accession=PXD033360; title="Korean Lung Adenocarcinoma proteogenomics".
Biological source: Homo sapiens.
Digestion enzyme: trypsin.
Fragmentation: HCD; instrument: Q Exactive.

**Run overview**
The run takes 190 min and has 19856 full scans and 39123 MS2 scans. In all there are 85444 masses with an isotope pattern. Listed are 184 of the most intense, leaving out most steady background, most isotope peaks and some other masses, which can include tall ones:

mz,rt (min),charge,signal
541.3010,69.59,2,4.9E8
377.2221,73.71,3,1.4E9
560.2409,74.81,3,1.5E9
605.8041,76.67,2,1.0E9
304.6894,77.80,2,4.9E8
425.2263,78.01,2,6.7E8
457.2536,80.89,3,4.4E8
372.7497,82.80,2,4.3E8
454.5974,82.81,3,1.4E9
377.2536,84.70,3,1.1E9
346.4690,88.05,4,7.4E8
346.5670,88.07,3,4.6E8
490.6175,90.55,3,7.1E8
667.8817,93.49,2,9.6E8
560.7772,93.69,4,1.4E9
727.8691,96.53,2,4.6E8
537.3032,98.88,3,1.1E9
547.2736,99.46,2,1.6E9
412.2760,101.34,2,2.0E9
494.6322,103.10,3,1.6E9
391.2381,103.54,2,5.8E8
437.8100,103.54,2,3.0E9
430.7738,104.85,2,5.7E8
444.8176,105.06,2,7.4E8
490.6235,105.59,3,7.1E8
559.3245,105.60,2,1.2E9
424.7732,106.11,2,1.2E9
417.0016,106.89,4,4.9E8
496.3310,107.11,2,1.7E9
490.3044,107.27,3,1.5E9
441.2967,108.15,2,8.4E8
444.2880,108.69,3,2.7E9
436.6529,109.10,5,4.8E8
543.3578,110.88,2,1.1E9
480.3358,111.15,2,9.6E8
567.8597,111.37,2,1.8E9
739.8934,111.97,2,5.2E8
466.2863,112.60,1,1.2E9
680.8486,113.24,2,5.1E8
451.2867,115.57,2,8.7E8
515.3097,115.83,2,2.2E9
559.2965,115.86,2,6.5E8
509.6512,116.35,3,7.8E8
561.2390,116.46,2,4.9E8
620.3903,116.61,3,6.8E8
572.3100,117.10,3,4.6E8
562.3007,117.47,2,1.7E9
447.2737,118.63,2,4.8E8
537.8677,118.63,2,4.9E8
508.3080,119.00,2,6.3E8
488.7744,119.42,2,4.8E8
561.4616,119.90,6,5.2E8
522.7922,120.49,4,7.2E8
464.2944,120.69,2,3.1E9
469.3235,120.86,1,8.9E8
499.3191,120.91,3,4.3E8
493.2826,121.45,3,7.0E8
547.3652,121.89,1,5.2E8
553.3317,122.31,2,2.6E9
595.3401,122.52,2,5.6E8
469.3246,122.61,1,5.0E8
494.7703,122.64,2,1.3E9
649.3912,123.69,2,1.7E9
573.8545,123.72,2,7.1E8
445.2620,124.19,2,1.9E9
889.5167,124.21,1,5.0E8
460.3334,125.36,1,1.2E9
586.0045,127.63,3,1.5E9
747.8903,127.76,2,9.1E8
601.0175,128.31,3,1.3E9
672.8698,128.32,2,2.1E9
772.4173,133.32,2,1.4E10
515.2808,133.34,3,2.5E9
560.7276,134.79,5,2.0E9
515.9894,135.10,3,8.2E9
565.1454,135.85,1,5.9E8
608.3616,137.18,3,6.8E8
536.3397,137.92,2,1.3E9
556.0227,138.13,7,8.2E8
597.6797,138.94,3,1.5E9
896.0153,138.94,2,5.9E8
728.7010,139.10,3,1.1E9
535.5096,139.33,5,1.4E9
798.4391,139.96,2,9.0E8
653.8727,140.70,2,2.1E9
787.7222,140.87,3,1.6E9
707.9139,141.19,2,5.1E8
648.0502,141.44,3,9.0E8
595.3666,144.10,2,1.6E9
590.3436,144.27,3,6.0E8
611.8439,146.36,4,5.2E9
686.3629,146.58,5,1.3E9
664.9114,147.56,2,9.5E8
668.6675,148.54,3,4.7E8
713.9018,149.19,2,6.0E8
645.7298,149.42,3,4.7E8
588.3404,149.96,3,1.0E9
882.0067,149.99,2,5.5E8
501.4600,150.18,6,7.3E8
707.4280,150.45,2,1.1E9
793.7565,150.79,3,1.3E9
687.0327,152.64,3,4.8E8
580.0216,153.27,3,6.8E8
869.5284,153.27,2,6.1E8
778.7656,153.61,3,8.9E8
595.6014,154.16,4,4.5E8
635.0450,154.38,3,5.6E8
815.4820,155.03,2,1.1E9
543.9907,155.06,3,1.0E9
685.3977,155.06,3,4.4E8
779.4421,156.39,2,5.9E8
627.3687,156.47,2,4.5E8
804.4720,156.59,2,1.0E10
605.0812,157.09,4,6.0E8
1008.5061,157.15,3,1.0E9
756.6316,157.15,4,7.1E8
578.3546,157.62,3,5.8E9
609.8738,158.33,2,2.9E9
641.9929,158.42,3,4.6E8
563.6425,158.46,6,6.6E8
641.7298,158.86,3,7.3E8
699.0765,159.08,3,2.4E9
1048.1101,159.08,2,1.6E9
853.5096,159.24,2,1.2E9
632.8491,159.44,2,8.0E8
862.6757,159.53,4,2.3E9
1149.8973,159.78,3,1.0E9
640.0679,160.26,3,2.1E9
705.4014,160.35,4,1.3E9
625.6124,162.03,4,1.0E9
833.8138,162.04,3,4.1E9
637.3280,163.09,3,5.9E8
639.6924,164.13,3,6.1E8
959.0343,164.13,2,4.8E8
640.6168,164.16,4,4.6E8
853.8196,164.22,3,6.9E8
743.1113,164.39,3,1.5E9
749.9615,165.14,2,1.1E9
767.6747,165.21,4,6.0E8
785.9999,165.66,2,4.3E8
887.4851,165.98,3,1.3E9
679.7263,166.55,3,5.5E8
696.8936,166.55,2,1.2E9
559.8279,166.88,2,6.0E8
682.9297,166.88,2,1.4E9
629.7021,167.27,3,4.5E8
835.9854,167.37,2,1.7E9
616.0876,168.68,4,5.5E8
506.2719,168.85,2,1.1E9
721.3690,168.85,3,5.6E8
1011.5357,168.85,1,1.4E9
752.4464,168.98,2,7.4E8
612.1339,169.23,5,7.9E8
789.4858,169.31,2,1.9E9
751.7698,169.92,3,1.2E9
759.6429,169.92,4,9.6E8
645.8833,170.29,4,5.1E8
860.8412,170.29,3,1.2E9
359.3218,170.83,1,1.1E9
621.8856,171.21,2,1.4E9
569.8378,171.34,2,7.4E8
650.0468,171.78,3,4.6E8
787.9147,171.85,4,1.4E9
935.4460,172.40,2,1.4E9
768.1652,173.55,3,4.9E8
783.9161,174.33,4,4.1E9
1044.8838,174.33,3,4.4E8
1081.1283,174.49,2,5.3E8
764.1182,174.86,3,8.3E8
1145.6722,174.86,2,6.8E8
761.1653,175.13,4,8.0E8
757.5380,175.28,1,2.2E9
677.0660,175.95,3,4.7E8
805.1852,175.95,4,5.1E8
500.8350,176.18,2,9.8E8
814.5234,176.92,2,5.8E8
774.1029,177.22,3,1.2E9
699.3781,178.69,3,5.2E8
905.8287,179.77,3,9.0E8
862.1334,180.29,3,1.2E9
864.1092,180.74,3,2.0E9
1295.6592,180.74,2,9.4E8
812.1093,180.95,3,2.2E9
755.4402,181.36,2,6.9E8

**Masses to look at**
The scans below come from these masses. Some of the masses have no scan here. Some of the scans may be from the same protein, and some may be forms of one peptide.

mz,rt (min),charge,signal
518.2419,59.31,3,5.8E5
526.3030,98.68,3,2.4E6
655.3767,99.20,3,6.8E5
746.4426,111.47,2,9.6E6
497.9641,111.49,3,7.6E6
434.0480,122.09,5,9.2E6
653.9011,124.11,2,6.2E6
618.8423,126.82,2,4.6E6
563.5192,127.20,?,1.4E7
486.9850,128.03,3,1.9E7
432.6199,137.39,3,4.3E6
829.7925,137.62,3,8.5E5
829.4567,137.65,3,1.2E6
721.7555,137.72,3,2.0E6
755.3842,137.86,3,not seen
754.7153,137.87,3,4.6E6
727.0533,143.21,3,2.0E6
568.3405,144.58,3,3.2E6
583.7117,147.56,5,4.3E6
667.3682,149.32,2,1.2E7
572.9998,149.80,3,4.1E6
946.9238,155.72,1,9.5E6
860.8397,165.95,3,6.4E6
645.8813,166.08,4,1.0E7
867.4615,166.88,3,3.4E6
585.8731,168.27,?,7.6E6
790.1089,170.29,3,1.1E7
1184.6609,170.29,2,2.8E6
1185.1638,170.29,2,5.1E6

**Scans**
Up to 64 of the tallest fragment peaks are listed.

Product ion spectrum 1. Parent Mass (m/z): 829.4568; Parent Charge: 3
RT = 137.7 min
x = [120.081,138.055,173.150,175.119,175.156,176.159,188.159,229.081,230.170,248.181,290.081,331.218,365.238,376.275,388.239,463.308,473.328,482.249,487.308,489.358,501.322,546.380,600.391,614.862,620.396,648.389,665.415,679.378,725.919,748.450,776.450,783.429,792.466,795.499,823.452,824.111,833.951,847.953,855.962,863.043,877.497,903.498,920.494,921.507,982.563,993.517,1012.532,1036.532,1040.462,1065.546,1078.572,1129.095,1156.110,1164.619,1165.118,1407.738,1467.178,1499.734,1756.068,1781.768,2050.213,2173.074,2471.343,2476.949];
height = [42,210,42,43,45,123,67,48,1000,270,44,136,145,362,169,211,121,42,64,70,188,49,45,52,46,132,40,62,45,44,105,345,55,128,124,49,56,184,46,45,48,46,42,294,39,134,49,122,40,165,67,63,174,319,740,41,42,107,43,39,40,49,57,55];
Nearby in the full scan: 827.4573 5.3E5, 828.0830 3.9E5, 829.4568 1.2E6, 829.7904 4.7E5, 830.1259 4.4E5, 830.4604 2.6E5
Fragment assignments: 120.081 (imm F), 230.170 (intact tag), 331.218 (b1), 376.275 (y1), 388.239 (b2), 463.308 (y2), 473.328 (a3), 501.322 (b3), 620.396 (a4), 648.389 (b4), 679.378 (y4), 725.919 (b9^2), 748.450 (a5), 776.450 (b5), 783.429 (b10^2), 792.466 (y5), 823.452 (precursor-H2O^3), 847.953 (b11^2), 855.962 (y11^2), 877.497 (b6), 903.498 (y6-H2O), 921.507 (y6), 993.517 (y13^2), 1012.532 (b14^2), 1036.532 (y7), 1078.572 (y15^2)
Suggested sequence: [+229.1629]-TGLFQTSK[+229.1629]EDELSESK[+229.1629]
ID confidence: very high, 99%
Protein: Synaptotagmin-like protein 2 (SYTL2, Q9HCH5)

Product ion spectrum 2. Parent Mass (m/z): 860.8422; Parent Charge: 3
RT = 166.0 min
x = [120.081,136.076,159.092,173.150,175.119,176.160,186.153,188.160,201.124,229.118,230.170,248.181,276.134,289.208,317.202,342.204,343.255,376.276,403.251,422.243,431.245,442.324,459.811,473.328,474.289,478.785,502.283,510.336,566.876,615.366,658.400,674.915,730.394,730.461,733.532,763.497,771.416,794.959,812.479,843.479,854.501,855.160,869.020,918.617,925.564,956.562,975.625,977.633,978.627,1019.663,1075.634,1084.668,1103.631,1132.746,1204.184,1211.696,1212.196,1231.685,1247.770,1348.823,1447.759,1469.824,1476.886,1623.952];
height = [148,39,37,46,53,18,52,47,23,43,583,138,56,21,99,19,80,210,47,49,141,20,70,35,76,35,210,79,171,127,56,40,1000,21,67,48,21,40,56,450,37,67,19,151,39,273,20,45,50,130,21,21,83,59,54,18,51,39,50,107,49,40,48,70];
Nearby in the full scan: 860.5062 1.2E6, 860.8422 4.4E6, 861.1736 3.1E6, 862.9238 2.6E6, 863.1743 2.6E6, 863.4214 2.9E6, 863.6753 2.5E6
Fragment assignments: 120.081 (imm F), 201.124 (int LD-CO), 229.118 (int LD), 230.170 (intact tag), 276.134 (int FQ), 289.208 (a1), 317.202 (b1), 342.204 (int LDI), 376.276 (y1), 403.251 (a2), 431.245 (b2), 459.811 (y4^2), 474.289 (a3), 502.283 (b3), 510.336 (y5^2), 566.876 (y6^2), 615.366 (b4), 674.915 (y8^2), 730.394 (b5), 733.532 (y2), 812.479 (y10^2), 843.479 (b6), 854.501 (precursor-H2O^3), 869.020 (y11^2), 918.617 (y4), 925.564 (y12^2), 956.562 (b7), 1019.663 (y5), 1075.634 (a8), 1103.631 (b8), 1132.746 (y6), 1231.685 (b9), 1247.770 (y7), 1348.823 (y8), 1447.759 (b11), 1476.886 (y9), 1623.952 (y10)
Suggested sequence: [+229.1629]-SNALDIIFQTDLTGQK[+229.1629]K[+229.1629] isolated at M+1
ID confidence: very high, 99%
Protein: Complement C1s subcomponent (C1S, P09871)

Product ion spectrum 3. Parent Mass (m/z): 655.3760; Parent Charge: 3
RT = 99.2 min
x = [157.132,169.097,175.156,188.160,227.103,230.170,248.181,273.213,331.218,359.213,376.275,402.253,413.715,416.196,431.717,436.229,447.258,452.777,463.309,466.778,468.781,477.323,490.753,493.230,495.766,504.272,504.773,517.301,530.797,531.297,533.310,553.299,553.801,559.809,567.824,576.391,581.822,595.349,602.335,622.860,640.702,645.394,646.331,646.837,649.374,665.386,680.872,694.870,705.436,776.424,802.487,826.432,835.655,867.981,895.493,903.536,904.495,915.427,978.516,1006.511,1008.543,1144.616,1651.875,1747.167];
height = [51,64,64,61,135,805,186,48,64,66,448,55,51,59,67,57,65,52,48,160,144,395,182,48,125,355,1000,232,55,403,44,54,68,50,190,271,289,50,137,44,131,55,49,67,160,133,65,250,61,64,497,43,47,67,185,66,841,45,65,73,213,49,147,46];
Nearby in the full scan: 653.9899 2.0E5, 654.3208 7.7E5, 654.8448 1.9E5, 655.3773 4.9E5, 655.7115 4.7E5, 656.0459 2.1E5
Fragment assignments: 230.170 (intact tag), 331.218 (a1), 359.213 (b1), 376.275 (y1), 402.253 (b3^2), 466.778 (b4^2), 477.323 (y2), 531.297 (b5^2), 576.391 (y3), 581.822 (b6^2), 649.374 (precursor-H2O^3), 694.870 (b8^2), 705.436 (y4), 802.487 (y5), 903.536 (y6), 1144.616 (b6-H2O)
Suggested sequence: [+229.1629]-ESK[+229.1629]EETPEVTK[+229.1629]
ID confidence: very high, 99%
Protein: Microtubule-associated protein 1B (MAP1B, P46821)

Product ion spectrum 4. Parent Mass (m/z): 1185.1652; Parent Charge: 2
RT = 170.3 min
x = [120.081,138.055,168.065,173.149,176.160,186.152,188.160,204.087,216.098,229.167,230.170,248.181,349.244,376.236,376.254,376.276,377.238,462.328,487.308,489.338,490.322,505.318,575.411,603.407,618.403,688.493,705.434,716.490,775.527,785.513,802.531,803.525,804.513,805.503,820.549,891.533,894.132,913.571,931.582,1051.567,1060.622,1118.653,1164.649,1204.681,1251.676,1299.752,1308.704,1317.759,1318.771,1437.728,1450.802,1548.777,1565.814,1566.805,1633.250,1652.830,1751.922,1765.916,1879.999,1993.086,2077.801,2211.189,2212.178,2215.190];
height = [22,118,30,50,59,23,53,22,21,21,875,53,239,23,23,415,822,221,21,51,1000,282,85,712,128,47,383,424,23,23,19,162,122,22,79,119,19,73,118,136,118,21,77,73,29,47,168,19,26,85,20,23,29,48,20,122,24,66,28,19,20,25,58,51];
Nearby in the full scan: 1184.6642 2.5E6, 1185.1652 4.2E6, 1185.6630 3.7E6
Fragment assignments: 120.081 (imm F), 216.098 (int SQ), 230.170 (intact tag), 349.244 (a1), 376.276 (y1), 377.238 (b1), 462.328 (a2), 487.308 (y2-H2O), 490.322 (b2), 505.318 (y2), 575.411 (a3), 603.407 (b3), 618.403 (y3), 688.493 (a4), 705.434 (y4), 716.490 (b4), 775.527 (a5), 785.513 (b5-H2O), 803.525 (b5), 891.533 (y6), 913.571 (b6-H2O), 931.582 (b6), 1051.567 (y7), 1060.622 (b7), 1164.649 (y8), 1204.681 (b9), 1251.676 (y9), 1299.752 (b10-H2O), 1308.704 (y10), 1317.759 (b10), 1318.771 (b10 iso1), 1548.777 (y12-NH3), 1565.814 (y12), 1566.805 (y12 iso1), 1652.830 (y13), 1765.916 (y14)
Suggested sequence: [+229.1629]-FIILSQEGSLC[+57.0215]SVSIEK[+229.1629] isolated at M+1
ID confidence: very high, 99%
Protein: Myosin light chain kinase, smooth muscle (MYLK, Q15746)

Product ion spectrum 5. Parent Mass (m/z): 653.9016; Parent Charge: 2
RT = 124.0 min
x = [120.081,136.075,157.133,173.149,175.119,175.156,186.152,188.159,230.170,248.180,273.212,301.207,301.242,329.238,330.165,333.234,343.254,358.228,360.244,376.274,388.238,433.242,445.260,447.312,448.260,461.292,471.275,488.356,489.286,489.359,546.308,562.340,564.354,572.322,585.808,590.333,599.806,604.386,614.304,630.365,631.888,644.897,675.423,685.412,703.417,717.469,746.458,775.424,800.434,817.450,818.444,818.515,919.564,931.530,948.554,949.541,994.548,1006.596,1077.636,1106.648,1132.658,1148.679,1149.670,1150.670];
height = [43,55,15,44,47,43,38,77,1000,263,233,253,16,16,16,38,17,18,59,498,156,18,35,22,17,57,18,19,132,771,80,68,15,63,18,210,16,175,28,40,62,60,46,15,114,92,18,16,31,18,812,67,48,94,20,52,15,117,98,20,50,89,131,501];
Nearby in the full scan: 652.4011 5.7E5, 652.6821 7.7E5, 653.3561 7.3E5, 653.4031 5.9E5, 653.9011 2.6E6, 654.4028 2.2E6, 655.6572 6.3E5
Fragment assignments: 230.170 (intact tag), 273.212 (a1), 301.207 (b1), 330.165 (int TLD), 360.244 (a2), 376.274 (y1), 388.238 (b2), 461.292 (a3), 471.275 (b3-H2O), 489.286 (b3), 489.359 (y2), 562.340 (a4), 572.322 (b4-H2O), 590.333 (b4), 604.386 (y3), 644.897 (precursor-H2O^2), 675.423 (a5), 685.412 (b5-H2O), 703.417 (b5), 717.469 (y4), 800.434 (b6-H2O), 818.444 (b6), 818.515 (y5), 919.564 (y6), 931.530 (b7), 1006.596 (y7)
Suggested sequence: [+229.1629]-ASTTLDIK[+229.1629]
ID confidence: very high, 99%
Protein: Microtubule-associated protein 1B (MAP1B, P46821)

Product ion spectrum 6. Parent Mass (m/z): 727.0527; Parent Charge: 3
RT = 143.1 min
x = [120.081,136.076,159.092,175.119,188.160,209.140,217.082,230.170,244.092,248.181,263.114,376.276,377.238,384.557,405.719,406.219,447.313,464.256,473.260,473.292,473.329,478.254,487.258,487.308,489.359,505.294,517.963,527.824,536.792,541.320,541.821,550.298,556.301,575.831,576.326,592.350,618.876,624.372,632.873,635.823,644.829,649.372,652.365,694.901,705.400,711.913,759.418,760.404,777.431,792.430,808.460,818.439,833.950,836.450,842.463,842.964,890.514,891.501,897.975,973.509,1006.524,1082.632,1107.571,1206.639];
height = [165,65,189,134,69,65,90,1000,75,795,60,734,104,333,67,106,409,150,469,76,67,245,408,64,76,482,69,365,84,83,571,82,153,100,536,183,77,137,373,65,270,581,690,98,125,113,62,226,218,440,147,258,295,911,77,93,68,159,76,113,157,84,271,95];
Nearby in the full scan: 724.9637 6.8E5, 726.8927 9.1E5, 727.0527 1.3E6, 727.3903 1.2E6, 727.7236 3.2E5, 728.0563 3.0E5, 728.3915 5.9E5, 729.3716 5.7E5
Fragment assignments: 120.081 (imm F), 217.082 (int TD), 230.170 (intact tag), 376.276 (y1), 377.238 (b1), 447.313 (y2), 478.254 (b6-H2O^2), 487.258 (b6^2), 505.294 (b2), 536.792 (b7^2), 624.372 (a3), 635.823 (b9-H2O^2), 644.829 (b9^2), 652.365 (b3), 705.400 (y4), 792.430 (y5), 808.460 (a5), 818.439 (b5-H2O), 836.450 (b5), 891.501 (y6), 973.509 (b6), 1006.524 (y7), 1107.571 (y8), 1206.639 (y9)
Suggested sequence: [+229.1629]-FQFPSHVTDVSEEAK[+229.1629]
ID confidence: very high, 99%
Protein: Serine/threonine-protein kinase MRCK beta (CDC42BPB, Q9Y5S2)

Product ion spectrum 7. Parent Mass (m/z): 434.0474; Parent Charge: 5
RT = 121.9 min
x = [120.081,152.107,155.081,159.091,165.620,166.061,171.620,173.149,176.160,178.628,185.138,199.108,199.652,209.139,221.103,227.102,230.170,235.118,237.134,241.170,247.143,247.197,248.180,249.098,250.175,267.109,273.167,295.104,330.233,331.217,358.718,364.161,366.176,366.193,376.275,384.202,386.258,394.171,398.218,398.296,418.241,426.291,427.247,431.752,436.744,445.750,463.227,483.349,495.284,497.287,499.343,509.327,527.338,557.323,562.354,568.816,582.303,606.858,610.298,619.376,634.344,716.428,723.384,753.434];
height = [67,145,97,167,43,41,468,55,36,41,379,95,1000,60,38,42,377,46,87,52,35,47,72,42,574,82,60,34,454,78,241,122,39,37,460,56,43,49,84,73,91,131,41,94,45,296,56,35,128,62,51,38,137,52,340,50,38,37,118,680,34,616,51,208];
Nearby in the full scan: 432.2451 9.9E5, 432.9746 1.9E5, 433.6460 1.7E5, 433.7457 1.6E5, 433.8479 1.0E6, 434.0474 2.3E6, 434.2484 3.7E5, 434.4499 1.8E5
Fragment assignments: 120.081 (imm F), 159.091 (imm W), 230.170 (intact tag), 273.167 (y2-NH3^2), 358.718 (y4^2), 364.161 (int PEH), 366.176 (int EHV), 376.275 (y1), 384.202 (int HVF), 398.218 (int FIH), 426.291 (b2-CH4SO), 427.247 (y5^2), 463.227 (int PEHV), 497.287 (int HVFI), 527.338 (b3-CH4SO), 557.323 (y7^2), 562.354 (y2), 606.858 (y8^2), 610.298 (int PEHVF), 619.376 (y3), 716.428 (y4), 723.384 (int PEHVFI), 753.434 (b5-CH4SO)
Suggested sequence: [+229.1629]-M[+15.9949]LTPEHVFIHPGWK[+229.1629]
ID confidence: high, 90%
Protein: Complement C1s subcomponent (C1S, P09871)

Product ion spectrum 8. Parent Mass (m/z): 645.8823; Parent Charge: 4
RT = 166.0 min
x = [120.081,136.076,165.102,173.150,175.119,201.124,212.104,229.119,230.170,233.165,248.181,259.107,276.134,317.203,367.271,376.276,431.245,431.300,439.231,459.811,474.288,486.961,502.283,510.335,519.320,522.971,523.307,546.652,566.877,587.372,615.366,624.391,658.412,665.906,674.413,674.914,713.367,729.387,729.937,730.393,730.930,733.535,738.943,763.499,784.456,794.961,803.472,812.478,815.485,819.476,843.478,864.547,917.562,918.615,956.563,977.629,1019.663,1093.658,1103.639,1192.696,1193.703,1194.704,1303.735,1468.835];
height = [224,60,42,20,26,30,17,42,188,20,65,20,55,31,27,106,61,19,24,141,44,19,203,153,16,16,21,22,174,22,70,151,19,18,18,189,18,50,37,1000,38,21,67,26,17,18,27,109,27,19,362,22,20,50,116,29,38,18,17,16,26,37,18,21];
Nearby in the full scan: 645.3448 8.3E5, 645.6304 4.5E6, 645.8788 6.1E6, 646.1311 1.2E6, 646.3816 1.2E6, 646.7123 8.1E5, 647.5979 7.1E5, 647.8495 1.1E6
Fragment assignments: 120.081 (imm F), 201.124 (int LD-CO), 229.119 (int LD), 230.170 (intact tag), 276.134 (int FQ), 317.203 (b1), 367.271 (y2^2), 376.276 (y1), 431.245 (b2), 431.300 (y3^2), 459.811 (y4^2), 474.288 (a3), 502.283 (b3), 510.335 (y5^2), 566.877 (y6^2), 587.372 (a4), 615.366 (b4), 624.391 (y7^2), 665.906 (y8-H2O^2), 674.914 (y8^2), 713.367 (b5-NH3), 729.937 (y9-H2O^2), 730.393 (b5), 733.535 (y2), 738.943 (y9^2), 803.472 (y10-H2O^2), 812.478 (y10^2), 815.485 (a6), 843.478 (b6), 918.615 (y4), 956.563 (b7), 1019.663 (y5), 1103.639 (b8)
Suggested sequence: [+229.1629]-SNALDIIFQTDLTGQK[+229.1629]K[+229.1629] isolated at M+1
ID confidence: very high, 99%
Protein: Complement C1s subcomponent (C1S, P09871)

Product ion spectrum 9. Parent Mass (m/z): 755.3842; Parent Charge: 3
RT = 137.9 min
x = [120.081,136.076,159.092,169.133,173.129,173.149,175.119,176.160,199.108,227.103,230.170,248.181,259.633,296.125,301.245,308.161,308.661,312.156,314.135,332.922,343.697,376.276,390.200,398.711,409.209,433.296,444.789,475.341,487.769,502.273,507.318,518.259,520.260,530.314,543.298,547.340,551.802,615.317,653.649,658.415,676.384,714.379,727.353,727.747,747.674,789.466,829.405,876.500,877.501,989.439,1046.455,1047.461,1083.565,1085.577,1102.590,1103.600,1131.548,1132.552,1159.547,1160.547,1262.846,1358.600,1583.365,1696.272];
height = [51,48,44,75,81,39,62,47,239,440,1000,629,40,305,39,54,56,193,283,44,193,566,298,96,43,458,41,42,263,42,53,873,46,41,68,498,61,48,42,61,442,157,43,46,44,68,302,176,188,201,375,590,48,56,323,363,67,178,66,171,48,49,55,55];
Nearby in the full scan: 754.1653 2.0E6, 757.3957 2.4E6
Fragment assignments: 199.108 (int PE-CO), 227.103 (int PE), 230.170 (intact tag), 296.125 (int PES-H2O), 312.156 (int PVD), 314.135 (int PES), 376.276 (y1), 390.200 (b1), 433.296 (y2), 518.259 (b2), 530.314 (y3-NH3), 547.340 (y3), 551.802 (y8^2), 615.317 (b3), 676.384 (y4), 714.379 (b4), 789.466 (y5), 829.405 (b5), 876.500 (y6), 877.501 (y6 iso1), 989.439 (b6), 1046.455 (b7), 1047.461 (b7 iso1), 1085.577 (y8-NH3), 1102.590 (y8), 1103.600 (y8 iso1), 1131.548 (a8), 1132.552 (a8 iso1), 1159.547 (b8), 1160.547 (b8 iso1)
Suggested sequence: [+229.1629]-C[+57.0215]QPVDC[+57.0215]GIPESIENGK[+229.1629] isolated at M+3
ID confidence: very high, 99%
Protein: Complement C1s subcomponent (C1S, P09871)

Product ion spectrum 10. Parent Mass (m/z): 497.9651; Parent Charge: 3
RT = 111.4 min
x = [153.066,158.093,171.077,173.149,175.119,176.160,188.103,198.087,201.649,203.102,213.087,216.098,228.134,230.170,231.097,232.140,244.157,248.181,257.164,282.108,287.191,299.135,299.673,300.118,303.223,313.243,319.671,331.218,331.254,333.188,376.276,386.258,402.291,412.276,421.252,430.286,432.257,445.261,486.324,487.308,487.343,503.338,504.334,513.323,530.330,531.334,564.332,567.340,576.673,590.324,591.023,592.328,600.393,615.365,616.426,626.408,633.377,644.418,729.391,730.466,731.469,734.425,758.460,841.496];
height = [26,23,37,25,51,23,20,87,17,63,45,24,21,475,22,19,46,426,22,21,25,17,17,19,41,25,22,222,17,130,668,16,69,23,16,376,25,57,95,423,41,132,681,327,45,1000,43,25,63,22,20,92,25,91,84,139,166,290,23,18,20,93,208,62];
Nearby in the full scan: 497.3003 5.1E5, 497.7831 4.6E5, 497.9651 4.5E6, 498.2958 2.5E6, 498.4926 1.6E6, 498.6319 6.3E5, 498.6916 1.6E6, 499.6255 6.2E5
Fragment assignments: 188.103 (int NT-CO), 198.087 (int NT-H2O), 203.102 (int TE-CO), 213.087 (int TE-H2O), 216.098 (int NT), 228.134 (int IN), 230.170 (intact tag), 231.097 (int TE), 244.157 (y2-NH3^2), 303.223 (a1), 331.218 (b1), 376.276 (y1), 402.291 (a2), 412.276 (b2-H2O), 430.286 (b2), 486.324 (y2-H2O), 487.308 (y2-NH3), 503.338 (a3), 504.334 (y2), 513.323 (b3-H2O), 531.334 (b3), 615.365 (y3-H2O), 616.426 (a4), 626.408 (b4-H2O), 633.377 (y3), 644.418 (b4), 730.466 (a5), 734.425 (y4), 758.460 (b5), 841.496 (b6-H2O)
Suggested sequence: [+229.1629]-TVTINTEQK[+229.1629]
ID confidence: very high, 99%
Protein: Myosin light chain kinase, smooth muscle (MYLK, Q15746)

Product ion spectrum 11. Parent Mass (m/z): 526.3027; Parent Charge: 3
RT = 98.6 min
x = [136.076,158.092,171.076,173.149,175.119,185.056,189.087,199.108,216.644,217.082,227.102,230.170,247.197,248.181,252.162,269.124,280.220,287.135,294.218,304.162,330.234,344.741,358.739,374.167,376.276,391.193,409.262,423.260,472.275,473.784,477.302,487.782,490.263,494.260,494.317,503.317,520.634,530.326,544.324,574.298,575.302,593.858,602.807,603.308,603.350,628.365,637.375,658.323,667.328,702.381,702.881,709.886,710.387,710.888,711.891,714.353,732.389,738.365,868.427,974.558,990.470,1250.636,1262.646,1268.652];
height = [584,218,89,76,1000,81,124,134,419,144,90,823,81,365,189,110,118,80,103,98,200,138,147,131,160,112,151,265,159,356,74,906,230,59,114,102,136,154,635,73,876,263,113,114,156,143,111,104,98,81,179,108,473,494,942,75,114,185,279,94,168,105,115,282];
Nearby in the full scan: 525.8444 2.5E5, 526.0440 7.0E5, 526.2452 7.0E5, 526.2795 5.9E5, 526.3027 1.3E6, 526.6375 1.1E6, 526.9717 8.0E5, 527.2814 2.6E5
Fragment assignments: 158.092 (y1-NH3), 175.119 (y1), 230.170 (intact tag), 287.135 (y2-NH3), 294.218 (b1^2), 304.162 (y2), 358.739 (b2^2), 374.167 (y3-NH3), 391.193 (y3), 423.260 (b3^2), 487.782 (b4^2), 490.263 (y4), 544.324 (b5^2), 593.858 (b6^2), 603.350 (y5), 628.365 (b7-H2O^2), 637.375 (b7^2), 732.389 (y6), 974.558 (b4), 990.470 (y8)
Suggested sequence: [+229.1629]-K[+229.1629]EEELVSER
ID confidence: very high, 99%
Protein: ATP-binding cassette sub-family D member 1 (ABCD1, P33897)

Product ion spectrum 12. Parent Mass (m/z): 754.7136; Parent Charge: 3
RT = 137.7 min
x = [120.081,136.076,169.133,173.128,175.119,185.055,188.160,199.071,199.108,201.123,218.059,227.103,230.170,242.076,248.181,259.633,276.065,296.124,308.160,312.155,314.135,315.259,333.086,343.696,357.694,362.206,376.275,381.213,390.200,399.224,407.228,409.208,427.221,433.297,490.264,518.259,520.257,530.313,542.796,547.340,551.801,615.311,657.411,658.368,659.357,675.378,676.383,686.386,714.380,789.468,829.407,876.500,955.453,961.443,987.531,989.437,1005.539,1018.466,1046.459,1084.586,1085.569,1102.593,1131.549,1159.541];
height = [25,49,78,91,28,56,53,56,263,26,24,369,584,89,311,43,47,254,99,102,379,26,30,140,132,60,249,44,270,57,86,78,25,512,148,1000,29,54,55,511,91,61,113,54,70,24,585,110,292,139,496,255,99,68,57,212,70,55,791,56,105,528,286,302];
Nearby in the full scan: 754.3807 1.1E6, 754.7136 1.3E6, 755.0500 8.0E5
Fragment assignments: 173.128 (int SI-CO), 199.108 (int PE-CO), 201.123 (int SI), 218.059 (int C[+57.0215]G), 227.103 (int PE), 230.170 (intact tag), 276.065 (int DC[+57.0215]), 296.124 (int PES-H2O), 312.155 (int PVD), 314.135 (int PES), 333.086 (int DC[+57.0215]G), 362.206 (a1), 376.275 (y1), 390.200 (b1), 427.221 (int IPES), 433.297 (y2), 490.264 (a2), 518.259 (b2), 530.313 (y3-NH3), 542.796 (y8-H2O^2), 547.340 (y3), 551.801 (y8^2), 615.311 (b3), 658.368 (y4-H2O), 659.357 (y4-NH3), 676.383 (y4), 686.386 (a4), 714.380 (b4), 789.468 (y5), 829.407 (b5), 876.500 (y6), 961.443 (a6), 987.531 (y7-H2O), 989.437 (b6), 1005.539 (y7), 1018.466 (a7), 1046.459 (b7), 1084.586 (y8-H2O), 1085.569 (y8-NH3), 1102.593 (y8), 1131.549 (a8), 1159.541 (b8)
Suggested sequence: [+229.1629]-C[+57.0215]QPVDC[+57.0215]GIPESIENGK[+229.1629] isolated at M+1
ID confidence: very high, 99%
Protein: Complement C1s subcomponent (C1S, P09871)

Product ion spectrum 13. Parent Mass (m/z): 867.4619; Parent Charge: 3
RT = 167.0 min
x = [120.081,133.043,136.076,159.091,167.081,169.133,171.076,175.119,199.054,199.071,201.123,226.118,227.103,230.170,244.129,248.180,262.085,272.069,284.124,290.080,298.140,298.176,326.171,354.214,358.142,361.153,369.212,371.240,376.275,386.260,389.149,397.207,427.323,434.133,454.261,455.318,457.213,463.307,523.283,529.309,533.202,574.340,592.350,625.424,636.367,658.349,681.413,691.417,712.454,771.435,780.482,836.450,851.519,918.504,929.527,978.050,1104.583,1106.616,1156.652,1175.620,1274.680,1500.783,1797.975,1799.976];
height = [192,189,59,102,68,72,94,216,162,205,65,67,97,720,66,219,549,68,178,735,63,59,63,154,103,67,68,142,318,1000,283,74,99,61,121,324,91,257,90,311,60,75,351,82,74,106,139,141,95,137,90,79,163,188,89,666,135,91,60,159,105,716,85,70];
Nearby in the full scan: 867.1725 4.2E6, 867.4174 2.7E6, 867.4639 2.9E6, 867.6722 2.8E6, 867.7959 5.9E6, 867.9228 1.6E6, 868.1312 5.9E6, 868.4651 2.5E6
Fragment assignments: 120.081 (imm F), 133.043 (a1), 159.091 (imm W), 175.119 (y1), 226.118 (int VSG-H2O), 227.103 (int PE), 230.170 (intact tag), 244.129 (int VSG), 262.085 (a2), 272.069 (b2-H2O), 290.080 (b2), 298.176 (int TPV), 326.171 (int PEV), 354.214 (y3-NH3), 361.153 (a3), 371.240 (y3), 389.149 (b3), 397.207 (int PEVA), 427.323 (int PK[+229.1629]-CO), 455.318 (int PK[+229.1629]), 529.309 (y5), 533.202 (b5), 625.424 (int GIPK[+229.1629]), 658.349 (y6), 681.413 (int PK[+229.1629]PE), 771.435 (y7), 780.482 (int PK[+229.1629]PEV), 851.519 (int PK[+229.1629]PEVA), 918.504 (y8), 929.527 (y14^2), 978.050 (y15^2), 1104.583 (y9), 1106.616 (y18^2), 1175.620 (y10), 1274.680 (y11), 1500.783 (y13)
Suggested sequence: C[+57.0215]EVSGIPK[+229.1629]PEVAWFLEGTPVR
ID confidence: very high, 99%
Protein: Myosin light chain kinase, smooth muscle (MYLK, Q15746)

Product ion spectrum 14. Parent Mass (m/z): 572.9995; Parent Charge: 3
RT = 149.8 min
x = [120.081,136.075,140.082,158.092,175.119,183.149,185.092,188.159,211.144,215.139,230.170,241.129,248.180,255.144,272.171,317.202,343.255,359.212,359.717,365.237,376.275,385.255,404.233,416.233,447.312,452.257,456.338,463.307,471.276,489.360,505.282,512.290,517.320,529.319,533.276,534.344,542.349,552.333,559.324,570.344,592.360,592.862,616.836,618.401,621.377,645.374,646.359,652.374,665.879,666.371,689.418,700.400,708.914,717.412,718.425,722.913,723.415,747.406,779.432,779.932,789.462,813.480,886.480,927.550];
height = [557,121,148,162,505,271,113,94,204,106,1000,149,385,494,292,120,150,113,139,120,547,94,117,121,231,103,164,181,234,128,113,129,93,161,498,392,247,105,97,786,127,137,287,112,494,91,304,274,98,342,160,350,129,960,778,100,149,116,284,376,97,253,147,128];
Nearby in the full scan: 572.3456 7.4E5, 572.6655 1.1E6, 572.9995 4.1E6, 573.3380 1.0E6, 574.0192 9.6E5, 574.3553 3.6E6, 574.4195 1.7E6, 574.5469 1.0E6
Fragment assignments: 158.092 (y1-NH3), 175.119 (y1), 230.170 (intact tag), 255.144 (y2-NH3), 272.171 (y2), 317.202 (b1), 385.255 (y3), 404.233 (b2), 452.257 (b6^2), 505.282 (a3), 533.276 (b3), 592.360 (y10^2), 592.862 (y10^2 iso1), 616.836 (b9^2), 646.359 (b4), 666.371 (b10^2), 700.400 (y6), 722.913 (b11^2), 723.415 (b11^2 iso1), 747.406 (b5), 813.480 (y7), 886.480 (b6-NH3)
Suggested sequence: [+229.1629]-SSELTRLESVLPR isolated at M+1
ID confidence: very high, 99%
Protein: Synaptotagmin-like protein 2 (SYTL2, Q9HCH5)

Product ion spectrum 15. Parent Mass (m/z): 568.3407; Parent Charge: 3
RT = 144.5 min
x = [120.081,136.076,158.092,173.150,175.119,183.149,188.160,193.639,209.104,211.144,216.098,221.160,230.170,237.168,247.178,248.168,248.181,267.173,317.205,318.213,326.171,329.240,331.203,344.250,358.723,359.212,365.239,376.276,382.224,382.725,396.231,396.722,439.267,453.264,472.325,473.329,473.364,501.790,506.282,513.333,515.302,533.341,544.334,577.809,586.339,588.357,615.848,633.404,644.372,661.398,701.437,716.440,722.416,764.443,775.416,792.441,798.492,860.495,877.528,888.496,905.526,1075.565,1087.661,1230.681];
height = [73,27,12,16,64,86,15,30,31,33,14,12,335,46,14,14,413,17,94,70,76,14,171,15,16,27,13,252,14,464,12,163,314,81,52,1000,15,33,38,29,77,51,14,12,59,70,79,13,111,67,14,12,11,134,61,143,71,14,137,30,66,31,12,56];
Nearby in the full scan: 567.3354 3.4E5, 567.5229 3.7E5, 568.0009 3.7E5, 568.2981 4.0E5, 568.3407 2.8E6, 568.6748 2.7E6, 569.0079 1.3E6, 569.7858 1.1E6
Fragment assignments: 120.081 (imm F), 183.149 (int IP-CO), 193.639 (b1^2), 211.144 (int IP), 230.170 (intact tag), 237.168 (y2^2), 267.173 (b2^2), 326.171 (int PLD), 331.203 (b3^2), 376.276 (y1), 396.722 (b4^2), 453.264 (b5^2), 473.329 (y2), 501.790 (b6^2), 533.341 (b2), 588.357 (y3), 615.848 (b8^2), 633.404 (a3), 644.372 (b3-NH3), 661.398 (b3), 701.437 (y4), 764.443 (a4), 775.416 (b4-NH3), 792.441 (b4), 798.492 (y5), 877.528 (a5), 888.496 (b5-NH3), 905.526 (b5), 1230.681 (b8)
Suggested sequence: [+229.1629]-RFQMIPLDPK[+229.1629]
ID confidence: very high, 99%
Protein: Thrombospondin-1 (THBS1, P07996)

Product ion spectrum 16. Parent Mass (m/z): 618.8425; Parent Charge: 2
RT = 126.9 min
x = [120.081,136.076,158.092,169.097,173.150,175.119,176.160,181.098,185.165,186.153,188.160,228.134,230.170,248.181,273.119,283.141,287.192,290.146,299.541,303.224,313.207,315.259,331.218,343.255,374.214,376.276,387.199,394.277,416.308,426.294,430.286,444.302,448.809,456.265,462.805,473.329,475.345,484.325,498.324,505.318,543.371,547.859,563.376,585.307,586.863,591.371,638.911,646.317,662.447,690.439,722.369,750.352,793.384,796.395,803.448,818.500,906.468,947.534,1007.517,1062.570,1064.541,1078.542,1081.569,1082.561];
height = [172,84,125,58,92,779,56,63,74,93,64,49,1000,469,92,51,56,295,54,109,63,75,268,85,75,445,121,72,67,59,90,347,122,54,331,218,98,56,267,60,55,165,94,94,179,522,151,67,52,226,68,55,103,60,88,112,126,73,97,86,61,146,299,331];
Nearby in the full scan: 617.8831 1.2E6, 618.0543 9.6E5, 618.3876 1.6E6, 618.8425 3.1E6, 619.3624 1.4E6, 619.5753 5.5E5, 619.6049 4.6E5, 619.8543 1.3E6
Fragment assignments: 120.081 (imm F), 158.092 (y1-NH3), 175.119 (y1), 230.170 (intact tag), 273.119 (y2-NH3), 290.146 (y2), 303.224 (a1), 331.218 (b1), 416.308 (a2), 426.294 (b2-H2O), 444.302 (b2), 563.376 (a3), 591.371 (b3), 646.317 (y5), 662.447 (a4), 690.439 (b4), 793.384 (y6), 818.500 (b5), 906.468 (y7), 947.534 (b6), 1062.570 (b7)
Suggested sequence: [+229.1629]-TLFVQEDR
ID confidence: very high, 99%
Protein: Thrombospondin-1 (THBS1, P07996)

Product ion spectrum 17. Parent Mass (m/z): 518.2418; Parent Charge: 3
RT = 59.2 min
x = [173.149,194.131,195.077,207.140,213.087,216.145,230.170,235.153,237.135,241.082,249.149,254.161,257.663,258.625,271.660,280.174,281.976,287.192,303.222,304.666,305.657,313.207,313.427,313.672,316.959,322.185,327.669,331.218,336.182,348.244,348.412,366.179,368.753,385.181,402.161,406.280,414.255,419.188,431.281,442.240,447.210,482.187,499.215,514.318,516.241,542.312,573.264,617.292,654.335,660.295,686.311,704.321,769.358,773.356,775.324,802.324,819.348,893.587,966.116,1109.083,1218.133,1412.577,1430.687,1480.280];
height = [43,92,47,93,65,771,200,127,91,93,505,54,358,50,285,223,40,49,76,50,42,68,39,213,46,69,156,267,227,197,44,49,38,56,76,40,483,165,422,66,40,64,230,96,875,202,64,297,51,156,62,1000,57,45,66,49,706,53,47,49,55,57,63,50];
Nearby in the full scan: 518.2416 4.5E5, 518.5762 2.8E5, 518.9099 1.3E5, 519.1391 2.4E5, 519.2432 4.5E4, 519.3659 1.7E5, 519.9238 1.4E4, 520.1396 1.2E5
Fragment assignments: 230.170 (intact tag), 258.625 (y4^2), 303.222 (a1), 331.218 (b1), 402.161 (y3-NH3), 414.255 (b2-CH4SO), 419.188 (y3), 442.240 (int STPR), 499.215 (y4-NH3), 516.241 (y4), 542.312 (b3-CH4SO), 617.292 (y5), 686.311 (y6-H2O), 704.321 (y6)
Suggested sequence: [+229.1629]-TM[+15.9949]QENSTPRED
ID confidence: very high, 99%
Protein: Complement C1s subcomponent (C1S, P09871)

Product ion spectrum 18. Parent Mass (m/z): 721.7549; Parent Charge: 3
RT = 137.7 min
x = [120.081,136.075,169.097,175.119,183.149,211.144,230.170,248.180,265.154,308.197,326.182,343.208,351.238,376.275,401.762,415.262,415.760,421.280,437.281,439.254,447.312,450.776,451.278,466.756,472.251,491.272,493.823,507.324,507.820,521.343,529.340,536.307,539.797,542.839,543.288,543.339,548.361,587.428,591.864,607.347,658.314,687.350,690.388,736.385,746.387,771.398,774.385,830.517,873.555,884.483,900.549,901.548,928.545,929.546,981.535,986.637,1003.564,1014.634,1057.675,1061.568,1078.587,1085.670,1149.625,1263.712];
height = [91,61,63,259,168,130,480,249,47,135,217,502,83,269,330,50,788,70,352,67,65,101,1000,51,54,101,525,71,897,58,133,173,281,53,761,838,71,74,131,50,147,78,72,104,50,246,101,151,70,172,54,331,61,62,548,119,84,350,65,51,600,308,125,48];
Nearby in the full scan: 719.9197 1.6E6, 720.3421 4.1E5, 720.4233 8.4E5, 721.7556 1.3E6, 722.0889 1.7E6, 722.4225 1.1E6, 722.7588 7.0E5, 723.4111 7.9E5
Fragment assignments: 169.097 (int AP), 175.119 (y1), 183.149 (int PL-CO), 211.144 (int PL), 230.170 (intact tag), 308.197 (int PPL), 326.182 (y3-NH3), 343.208 (y3), 351.238 (b2^2), 415.760 (b3^2), 421.280 (int PPLL), 439.254 (int PLLD), 451.278 (b4^2), 472.251 (y4), 491.272 (y9^2), 507.820 (b5^2), 536.307 (int PPLLD), 539.797 (y10^2), 543.288 (y5), 543.339 (b6^2), 587.428 (b1), 591.864 (b7^2), 607.347 (int PPLLDA), 658.314 (y6), 771.398 (y7), 830.517 (b3), 873.555 (a4), 884.483 (y8), 901.548 (b4), 981.535 (y9), 986.637 (a5), 1014.634 (b5), 1057.675 (a6), 1061.568 (y10-NH3), 1078.587 (y10), 1085.670 (b6), 1149.625 (y11)
Suggested sequence: [+229.1629]-K[+229.1629]NEALAPPLLDAEPAR
ID confidence: very high, 99%
Protein: Alpha-1,6-mannosyl-glycoprotein 2-beta-N-acetylglucosaminyltransferase (MGAT2, Q10469)

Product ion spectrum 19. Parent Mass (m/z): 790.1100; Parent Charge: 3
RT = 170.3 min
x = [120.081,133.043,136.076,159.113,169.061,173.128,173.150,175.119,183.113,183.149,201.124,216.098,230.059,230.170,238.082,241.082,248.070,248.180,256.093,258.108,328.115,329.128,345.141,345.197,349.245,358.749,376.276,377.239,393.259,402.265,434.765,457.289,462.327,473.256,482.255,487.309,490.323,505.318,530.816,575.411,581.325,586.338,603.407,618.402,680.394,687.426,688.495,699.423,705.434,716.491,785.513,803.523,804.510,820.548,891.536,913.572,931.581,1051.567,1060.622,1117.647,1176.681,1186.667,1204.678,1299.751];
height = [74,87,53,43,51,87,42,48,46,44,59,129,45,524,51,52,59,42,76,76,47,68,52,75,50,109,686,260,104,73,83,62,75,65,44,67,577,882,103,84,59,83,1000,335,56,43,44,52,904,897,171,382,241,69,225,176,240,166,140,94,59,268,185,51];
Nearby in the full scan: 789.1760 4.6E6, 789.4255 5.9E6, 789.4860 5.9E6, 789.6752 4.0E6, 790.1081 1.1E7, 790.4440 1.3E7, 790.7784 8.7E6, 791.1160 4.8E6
Fragment assignments: 120.081 (imm F), 133.043 (imm C(cam)), 173.128 (int LS-CO), 183.113 (int LS-H2O), 201.124 (int LS), 216.098 (int SQ), 230.059 (int C[+57.0215]S-H2O), 230.170 (intact tag), 248.070 (int C[+57.0215]S), 258.108 (int QE), 345.141 (int SQE), 349.245 (a1), 376.276 (y1), 377.239 (b1), 462.327 (a2), 487.309 (y2-H2O), 490.323 (b2), 505.318 (y2), 575.411 (a3), 603.407 (b3), 618.402 (y3), 687.426 (y4-H2O), 688.495 (a4), 705.434 (y4), 716.491 (b4), 785.513 (b5-H2O), 803.523 (b5), 804.510 (y5), 891.536 (y6), 913.572 (b6-H2O), 931.581 (b6), 1051.567 (y7), 1060.622 (b7), 1117.647 (b8), 1176.681 (a9), 1186.667 (b9-H2O), 1204.678 (b9), 1299.751 (b10-H2O)
Suggested sequence: [+229.1629]-FIILSQEGSLC[+57.0215]SVSIEK[+229.1629]
ID confidence: very high, 99%
Protein: Myosin light chain kinase, smooth muscle (MYLK, Q15746)

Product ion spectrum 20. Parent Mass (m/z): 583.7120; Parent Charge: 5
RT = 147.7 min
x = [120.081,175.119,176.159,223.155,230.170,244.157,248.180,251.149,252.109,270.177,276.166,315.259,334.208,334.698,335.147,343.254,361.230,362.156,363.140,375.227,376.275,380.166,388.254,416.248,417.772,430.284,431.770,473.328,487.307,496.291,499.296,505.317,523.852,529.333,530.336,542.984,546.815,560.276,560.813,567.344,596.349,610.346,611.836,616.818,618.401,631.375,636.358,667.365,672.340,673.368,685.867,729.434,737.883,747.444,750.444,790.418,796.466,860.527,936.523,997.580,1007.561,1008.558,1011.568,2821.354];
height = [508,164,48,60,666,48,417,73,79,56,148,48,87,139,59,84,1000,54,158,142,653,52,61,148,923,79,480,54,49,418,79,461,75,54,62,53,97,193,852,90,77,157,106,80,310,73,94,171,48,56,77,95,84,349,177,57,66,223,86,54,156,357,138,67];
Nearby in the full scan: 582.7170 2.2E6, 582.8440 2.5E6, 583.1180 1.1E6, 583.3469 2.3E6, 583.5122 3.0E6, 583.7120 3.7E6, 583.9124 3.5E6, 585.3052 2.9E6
Fragment assignments: 120.081 (imm F), 230.170 (intact tag), 244.157 (y2-H2O^2), 315.259 (a1), 343.254 (b1), 376.275 (y1), 380.166 (int QNH), 430.284 (b2), 487.307 (y2-H2O), 499.296 (y6^2), 505.317 (y2), 567.344 (b3), 611.836 (y8-NH3^2), 618.401 (y3), 685.867 (y9^2), 729.434 (y4-H2O), 747.444 (y4), 860.527 (y5), 997.580 (y6)
Suggested sequence: [+229.1629]-ISHM[+15.9949]VIEEVNFMQNHLEIEK[+229.1629]
ID confidence: high, 95%
Protein: Shootin-1 (SHTN1, A0MZ66)

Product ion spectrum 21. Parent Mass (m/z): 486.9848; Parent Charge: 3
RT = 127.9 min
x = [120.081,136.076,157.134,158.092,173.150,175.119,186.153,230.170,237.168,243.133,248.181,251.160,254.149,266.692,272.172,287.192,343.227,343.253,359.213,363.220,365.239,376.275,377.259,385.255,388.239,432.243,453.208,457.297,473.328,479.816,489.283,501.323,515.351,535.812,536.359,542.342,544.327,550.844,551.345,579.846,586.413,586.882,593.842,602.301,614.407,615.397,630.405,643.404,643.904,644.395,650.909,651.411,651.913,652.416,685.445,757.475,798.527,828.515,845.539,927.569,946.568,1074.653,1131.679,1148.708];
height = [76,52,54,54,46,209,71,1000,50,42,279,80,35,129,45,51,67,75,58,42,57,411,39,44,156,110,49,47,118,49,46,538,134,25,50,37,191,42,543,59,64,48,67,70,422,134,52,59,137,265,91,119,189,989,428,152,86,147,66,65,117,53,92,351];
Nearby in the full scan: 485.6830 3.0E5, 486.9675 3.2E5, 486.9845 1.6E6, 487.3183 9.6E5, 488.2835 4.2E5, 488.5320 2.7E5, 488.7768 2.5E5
Fragment assignments: 230.170 (intact tag), 266.692 (y2^2), 287.192 (b1), 376.275 (y1), 388.239 (b2), 473.328 (a3), 479.816 (y6^2), 501.323 (b3), 515.351 (y2-NH3), 536.359 (y7^2), 542.342 (b8^2), 586.413 (a4), 586.882 (y8^2), 614.407 (b4), 643.404 (y3-H2O), 644.395 (y3-NH3), 685.445 (b5), 757.475 (y4-NH3), 798.527 (b6), 828.515 (y5-NH3), 845.539 (y5), 927.569 (b7)
Suggested sequence: [+229.1629]-GTLLALERK[+229.1629]
ID confidence: very high, 99%
Protein: Thrombospondin-1 (THBS1, P07996)

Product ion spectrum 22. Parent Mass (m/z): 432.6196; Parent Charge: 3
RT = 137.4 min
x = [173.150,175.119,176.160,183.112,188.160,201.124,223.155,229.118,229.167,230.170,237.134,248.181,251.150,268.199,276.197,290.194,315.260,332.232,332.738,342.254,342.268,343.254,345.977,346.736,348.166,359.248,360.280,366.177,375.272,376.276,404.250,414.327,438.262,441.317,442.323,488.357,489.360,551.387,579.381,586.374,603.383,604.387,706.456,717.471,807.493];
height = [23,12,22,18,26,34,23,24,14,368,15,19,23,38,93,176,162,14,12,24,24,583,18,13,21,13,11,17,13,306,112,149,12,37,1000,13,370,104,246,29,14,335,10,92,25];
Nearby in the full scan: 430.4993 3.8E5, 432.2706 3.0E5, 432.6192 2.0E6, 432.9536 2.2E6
Fragment assignments: 201.124 (int LD-CO), 223.155 (int HL-CO), 229.118 (int LD), 230.170 (intact tag), 237.134 (int VH), 251.150 (int HL), 290.194 (b3^2), 315.260 (a1), 343.254 (b1), 346.736 (b4^2), 359.248 (y1-NH3), 366.177 (int HLD), 376.276 (y1), 404.250 (b5^2), 414.327 (a2), 442.323 (b2), 489.360 (y2), 551.387 (a3), 579.381 (b3), 586.374 (y3-H2O), 604.387 (y3), 717.471 (y4), 807.493 (b5)
Suggested sequence: [+229.1629]-IVHLDLK[+229.1629]
ID confidence: high, 90%
Alternatives: [+229.1629]-LVHLDLK[+229.1629] [very low, 5%]
Protein: Myosin light chain kinase, smooth muscle (MYLK, Q15746) (or a close relative)

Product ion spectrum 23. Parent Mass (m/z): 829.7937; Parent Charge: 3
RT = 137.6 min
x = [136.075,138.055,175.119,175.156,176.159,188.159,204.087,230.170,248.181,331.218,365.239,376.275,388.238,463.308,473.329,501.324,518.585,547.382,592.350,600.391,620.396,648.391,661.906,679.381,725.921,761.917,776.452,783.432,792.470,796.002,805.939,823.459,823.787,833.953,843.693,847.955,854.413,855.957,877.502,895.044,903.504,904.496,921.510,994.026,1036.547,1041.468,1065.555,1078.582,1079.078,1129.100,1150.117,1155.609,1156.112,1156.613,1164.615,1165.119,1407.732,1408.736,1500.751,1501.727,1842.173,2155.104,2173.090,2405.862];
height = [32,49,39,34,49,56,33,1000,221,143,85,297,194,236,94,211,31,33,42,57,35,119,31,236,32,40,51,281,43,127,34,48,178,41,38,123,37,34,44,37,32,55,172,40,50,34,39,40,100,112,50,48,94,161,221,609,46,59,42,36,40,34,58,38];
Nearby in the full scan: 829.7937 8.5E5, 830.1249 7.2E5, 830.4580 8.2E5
Fragment assignments: 230.170 (intact tag), 331.218 (b1), 376.275 (y1), 388.238 (b2), 463.308 (y2), 473.329 (a3), 501.324 (b3), 592.350 (y3), 620.396 (a4), 648.391 (b4), 679.381 (y4), 725.921 (b9^2), 761.917 (y9^2), 776.452 (b5), 783.432 (b10^2), 792.470 (y5), 823.459 (precursor-H2O^3), 823.787 (precursor-NH3^3), 847.955 (b11^2), 855.957 (y11^2), 877.502 (b6), 903.504 (y6-H2O), 904.496 (b12^2), 921.510 (y6), 1036.547 (y7), 1078.582 (y15^2), 1079.078 (y15^2 iso1)
Suggested sequence: [+229.1629]-TGLFQTSK[+229.1629]EDELSESK[+229.1629] isolated at M+1
ID confidence: very high, 99%
Protein: Synaptotagmin-like protein 2 (SYTL2, Q9HCH5)

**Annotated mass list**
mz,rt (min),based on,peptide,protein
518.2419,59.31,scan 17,[+229.1629]-TM[+15.9949]QENSTPRED,C1S
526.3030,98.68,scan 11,[+229.1629]-K[+229.1629]EEELVSER,ABCD1
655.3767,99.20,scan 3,[+229.1629]-ESK[+229.1629]EETPEVTK[+229.1629],MAP1B
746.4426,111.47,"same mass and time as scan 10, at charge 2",[+229.1629]-TVTINTEQK[+229.1629],MYLK
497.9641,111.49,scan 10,[+229.1629]-TVTINTEQK[+229.1629],MYLK
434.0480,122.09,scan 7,[+229.1629]-M[+15.9949]LTPEHVFIHPGWK[+229.1629],C1S
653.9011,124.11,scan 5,[+229.1629]-ASTTLDIK[+229.1629],MAP1B
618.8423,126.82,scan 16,[+229.1629]-TLFVQEDR,THBS1
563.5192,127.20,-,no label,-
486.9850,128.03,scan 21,[+229.1629]-GTLLALERK[+229.1629],THBS1
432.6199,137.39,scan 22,[+229.1629]-IVHLDLK[+229.1629],MYLK (or a close relative)
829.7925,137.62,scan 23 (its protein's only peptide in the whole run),[+229.1629]-TGLFQTSK[+229.1629]EDELSESK[+229.1629] isolated at M+1,SYTL2 (rests on one peptide)
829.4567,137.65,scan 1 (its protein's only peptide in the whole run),[+229.1629]-TGLFQTSK[+229.1629]EDELSESK[+229.1629],SYTL2 (rests on one peptide)
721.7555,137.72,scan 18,[+229.1629]-K[+229.1629]NEALAPPLLDAEPAR,MGAT2
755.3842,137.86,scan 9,[+229.1629]-C[+57.0215]QPVDC[+57.0215]GIPESIENGK[+229.1629] isolated at M+3,C1S
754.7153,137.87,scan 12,[+229.1629]-C[+57.0215]QPVDC[+57.0215]GIPESIENGK[+229.1629] isolated at M+1,C1S
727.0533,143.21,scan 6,[+229.1629]-FQFPSHVTDVSEEAK[+229.1629],CDC42BPB
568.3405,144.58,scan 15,[+229.1629]-RFQMIPLDPK[+229.1629],THBS1
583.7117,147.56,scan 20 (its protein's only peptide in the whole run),[+229.1629]-ISHM[+15.9949]VIEEVNFMQNHLEIEK[+229.1629],SHTN1 (rests on one peptide)
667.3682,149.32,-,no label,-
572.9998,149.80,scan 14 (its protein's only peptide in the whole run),[+229.1629]-SSELTRLESVLPR isolated at M+1,SYTL2 (rests on one peptide)
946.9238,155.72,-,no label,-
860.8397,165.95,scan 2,[+229.1629]-SNALDIIFQTDLTGQK[+229.1629]K[+229.1629] isolated at M+1,C1S
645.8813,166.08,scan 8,[+229.1629]-SNALDIIFQTDLTGQK[+229.1629]K[+229.1629] isolated at M+1,C1S
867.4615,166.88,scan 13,C[+57.0215]EVSGIPK[+229.1629]PEVAWFLEGTPVR,MYLK
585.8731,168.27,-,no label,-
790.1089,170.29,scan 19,[+229.1629]-FIILSQEGSLC[+57.0215]SVSIEK[+229.1629],MYLK
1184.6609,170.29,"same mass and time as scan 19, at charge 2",[+229.1629]-FIILSQEGSLC[+57.0215]SVSIEK[+229.1629],MYLK
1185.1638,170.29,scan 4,[+229.1629]-FIILSQEGSLC[+57.0215]SVSIEK[+229.1629] isolated at M+1,MYLK

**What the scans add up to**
- Scans 1, 14 and 23: 2 peptides of Synaptotagmin-like protein 2 (SYTL2, Q9HCH5). These scans cover residues 186-201 and 447-459 of its 934 residues.
- Scans 2, 7, 8, 9, 12 and 17: 4 peptides of Complement C1s subcomponent (C1S, P09871). These scans cover residues 265-281, 354-369, 502-515 and 678-688 of its 688 residues.
- Scans 3 and 5: 2 peptides of Microtubule-associated protein 1B (MAP1B, P46821). These scans cover residues 560-570 and 1233-1240 of its 2468 residues.
- Scans 4, 10, 13, 19 and 22: 4 peptides of Myosin light chain kinase, smooth muscle (MYLK, Q15746). These scans cover residues 435-455, 1143-1159, 1451-1459 and 1581-1587 of its 1914 residues. 1 of the peptides could also come from a close relative.
- Scans 15, 16 and 21: 3 peptides of Thrombospondin-1 (THBS1, P07996). These scans cover residues 102-110, 157-164 and 959-968 of its 1170 residues.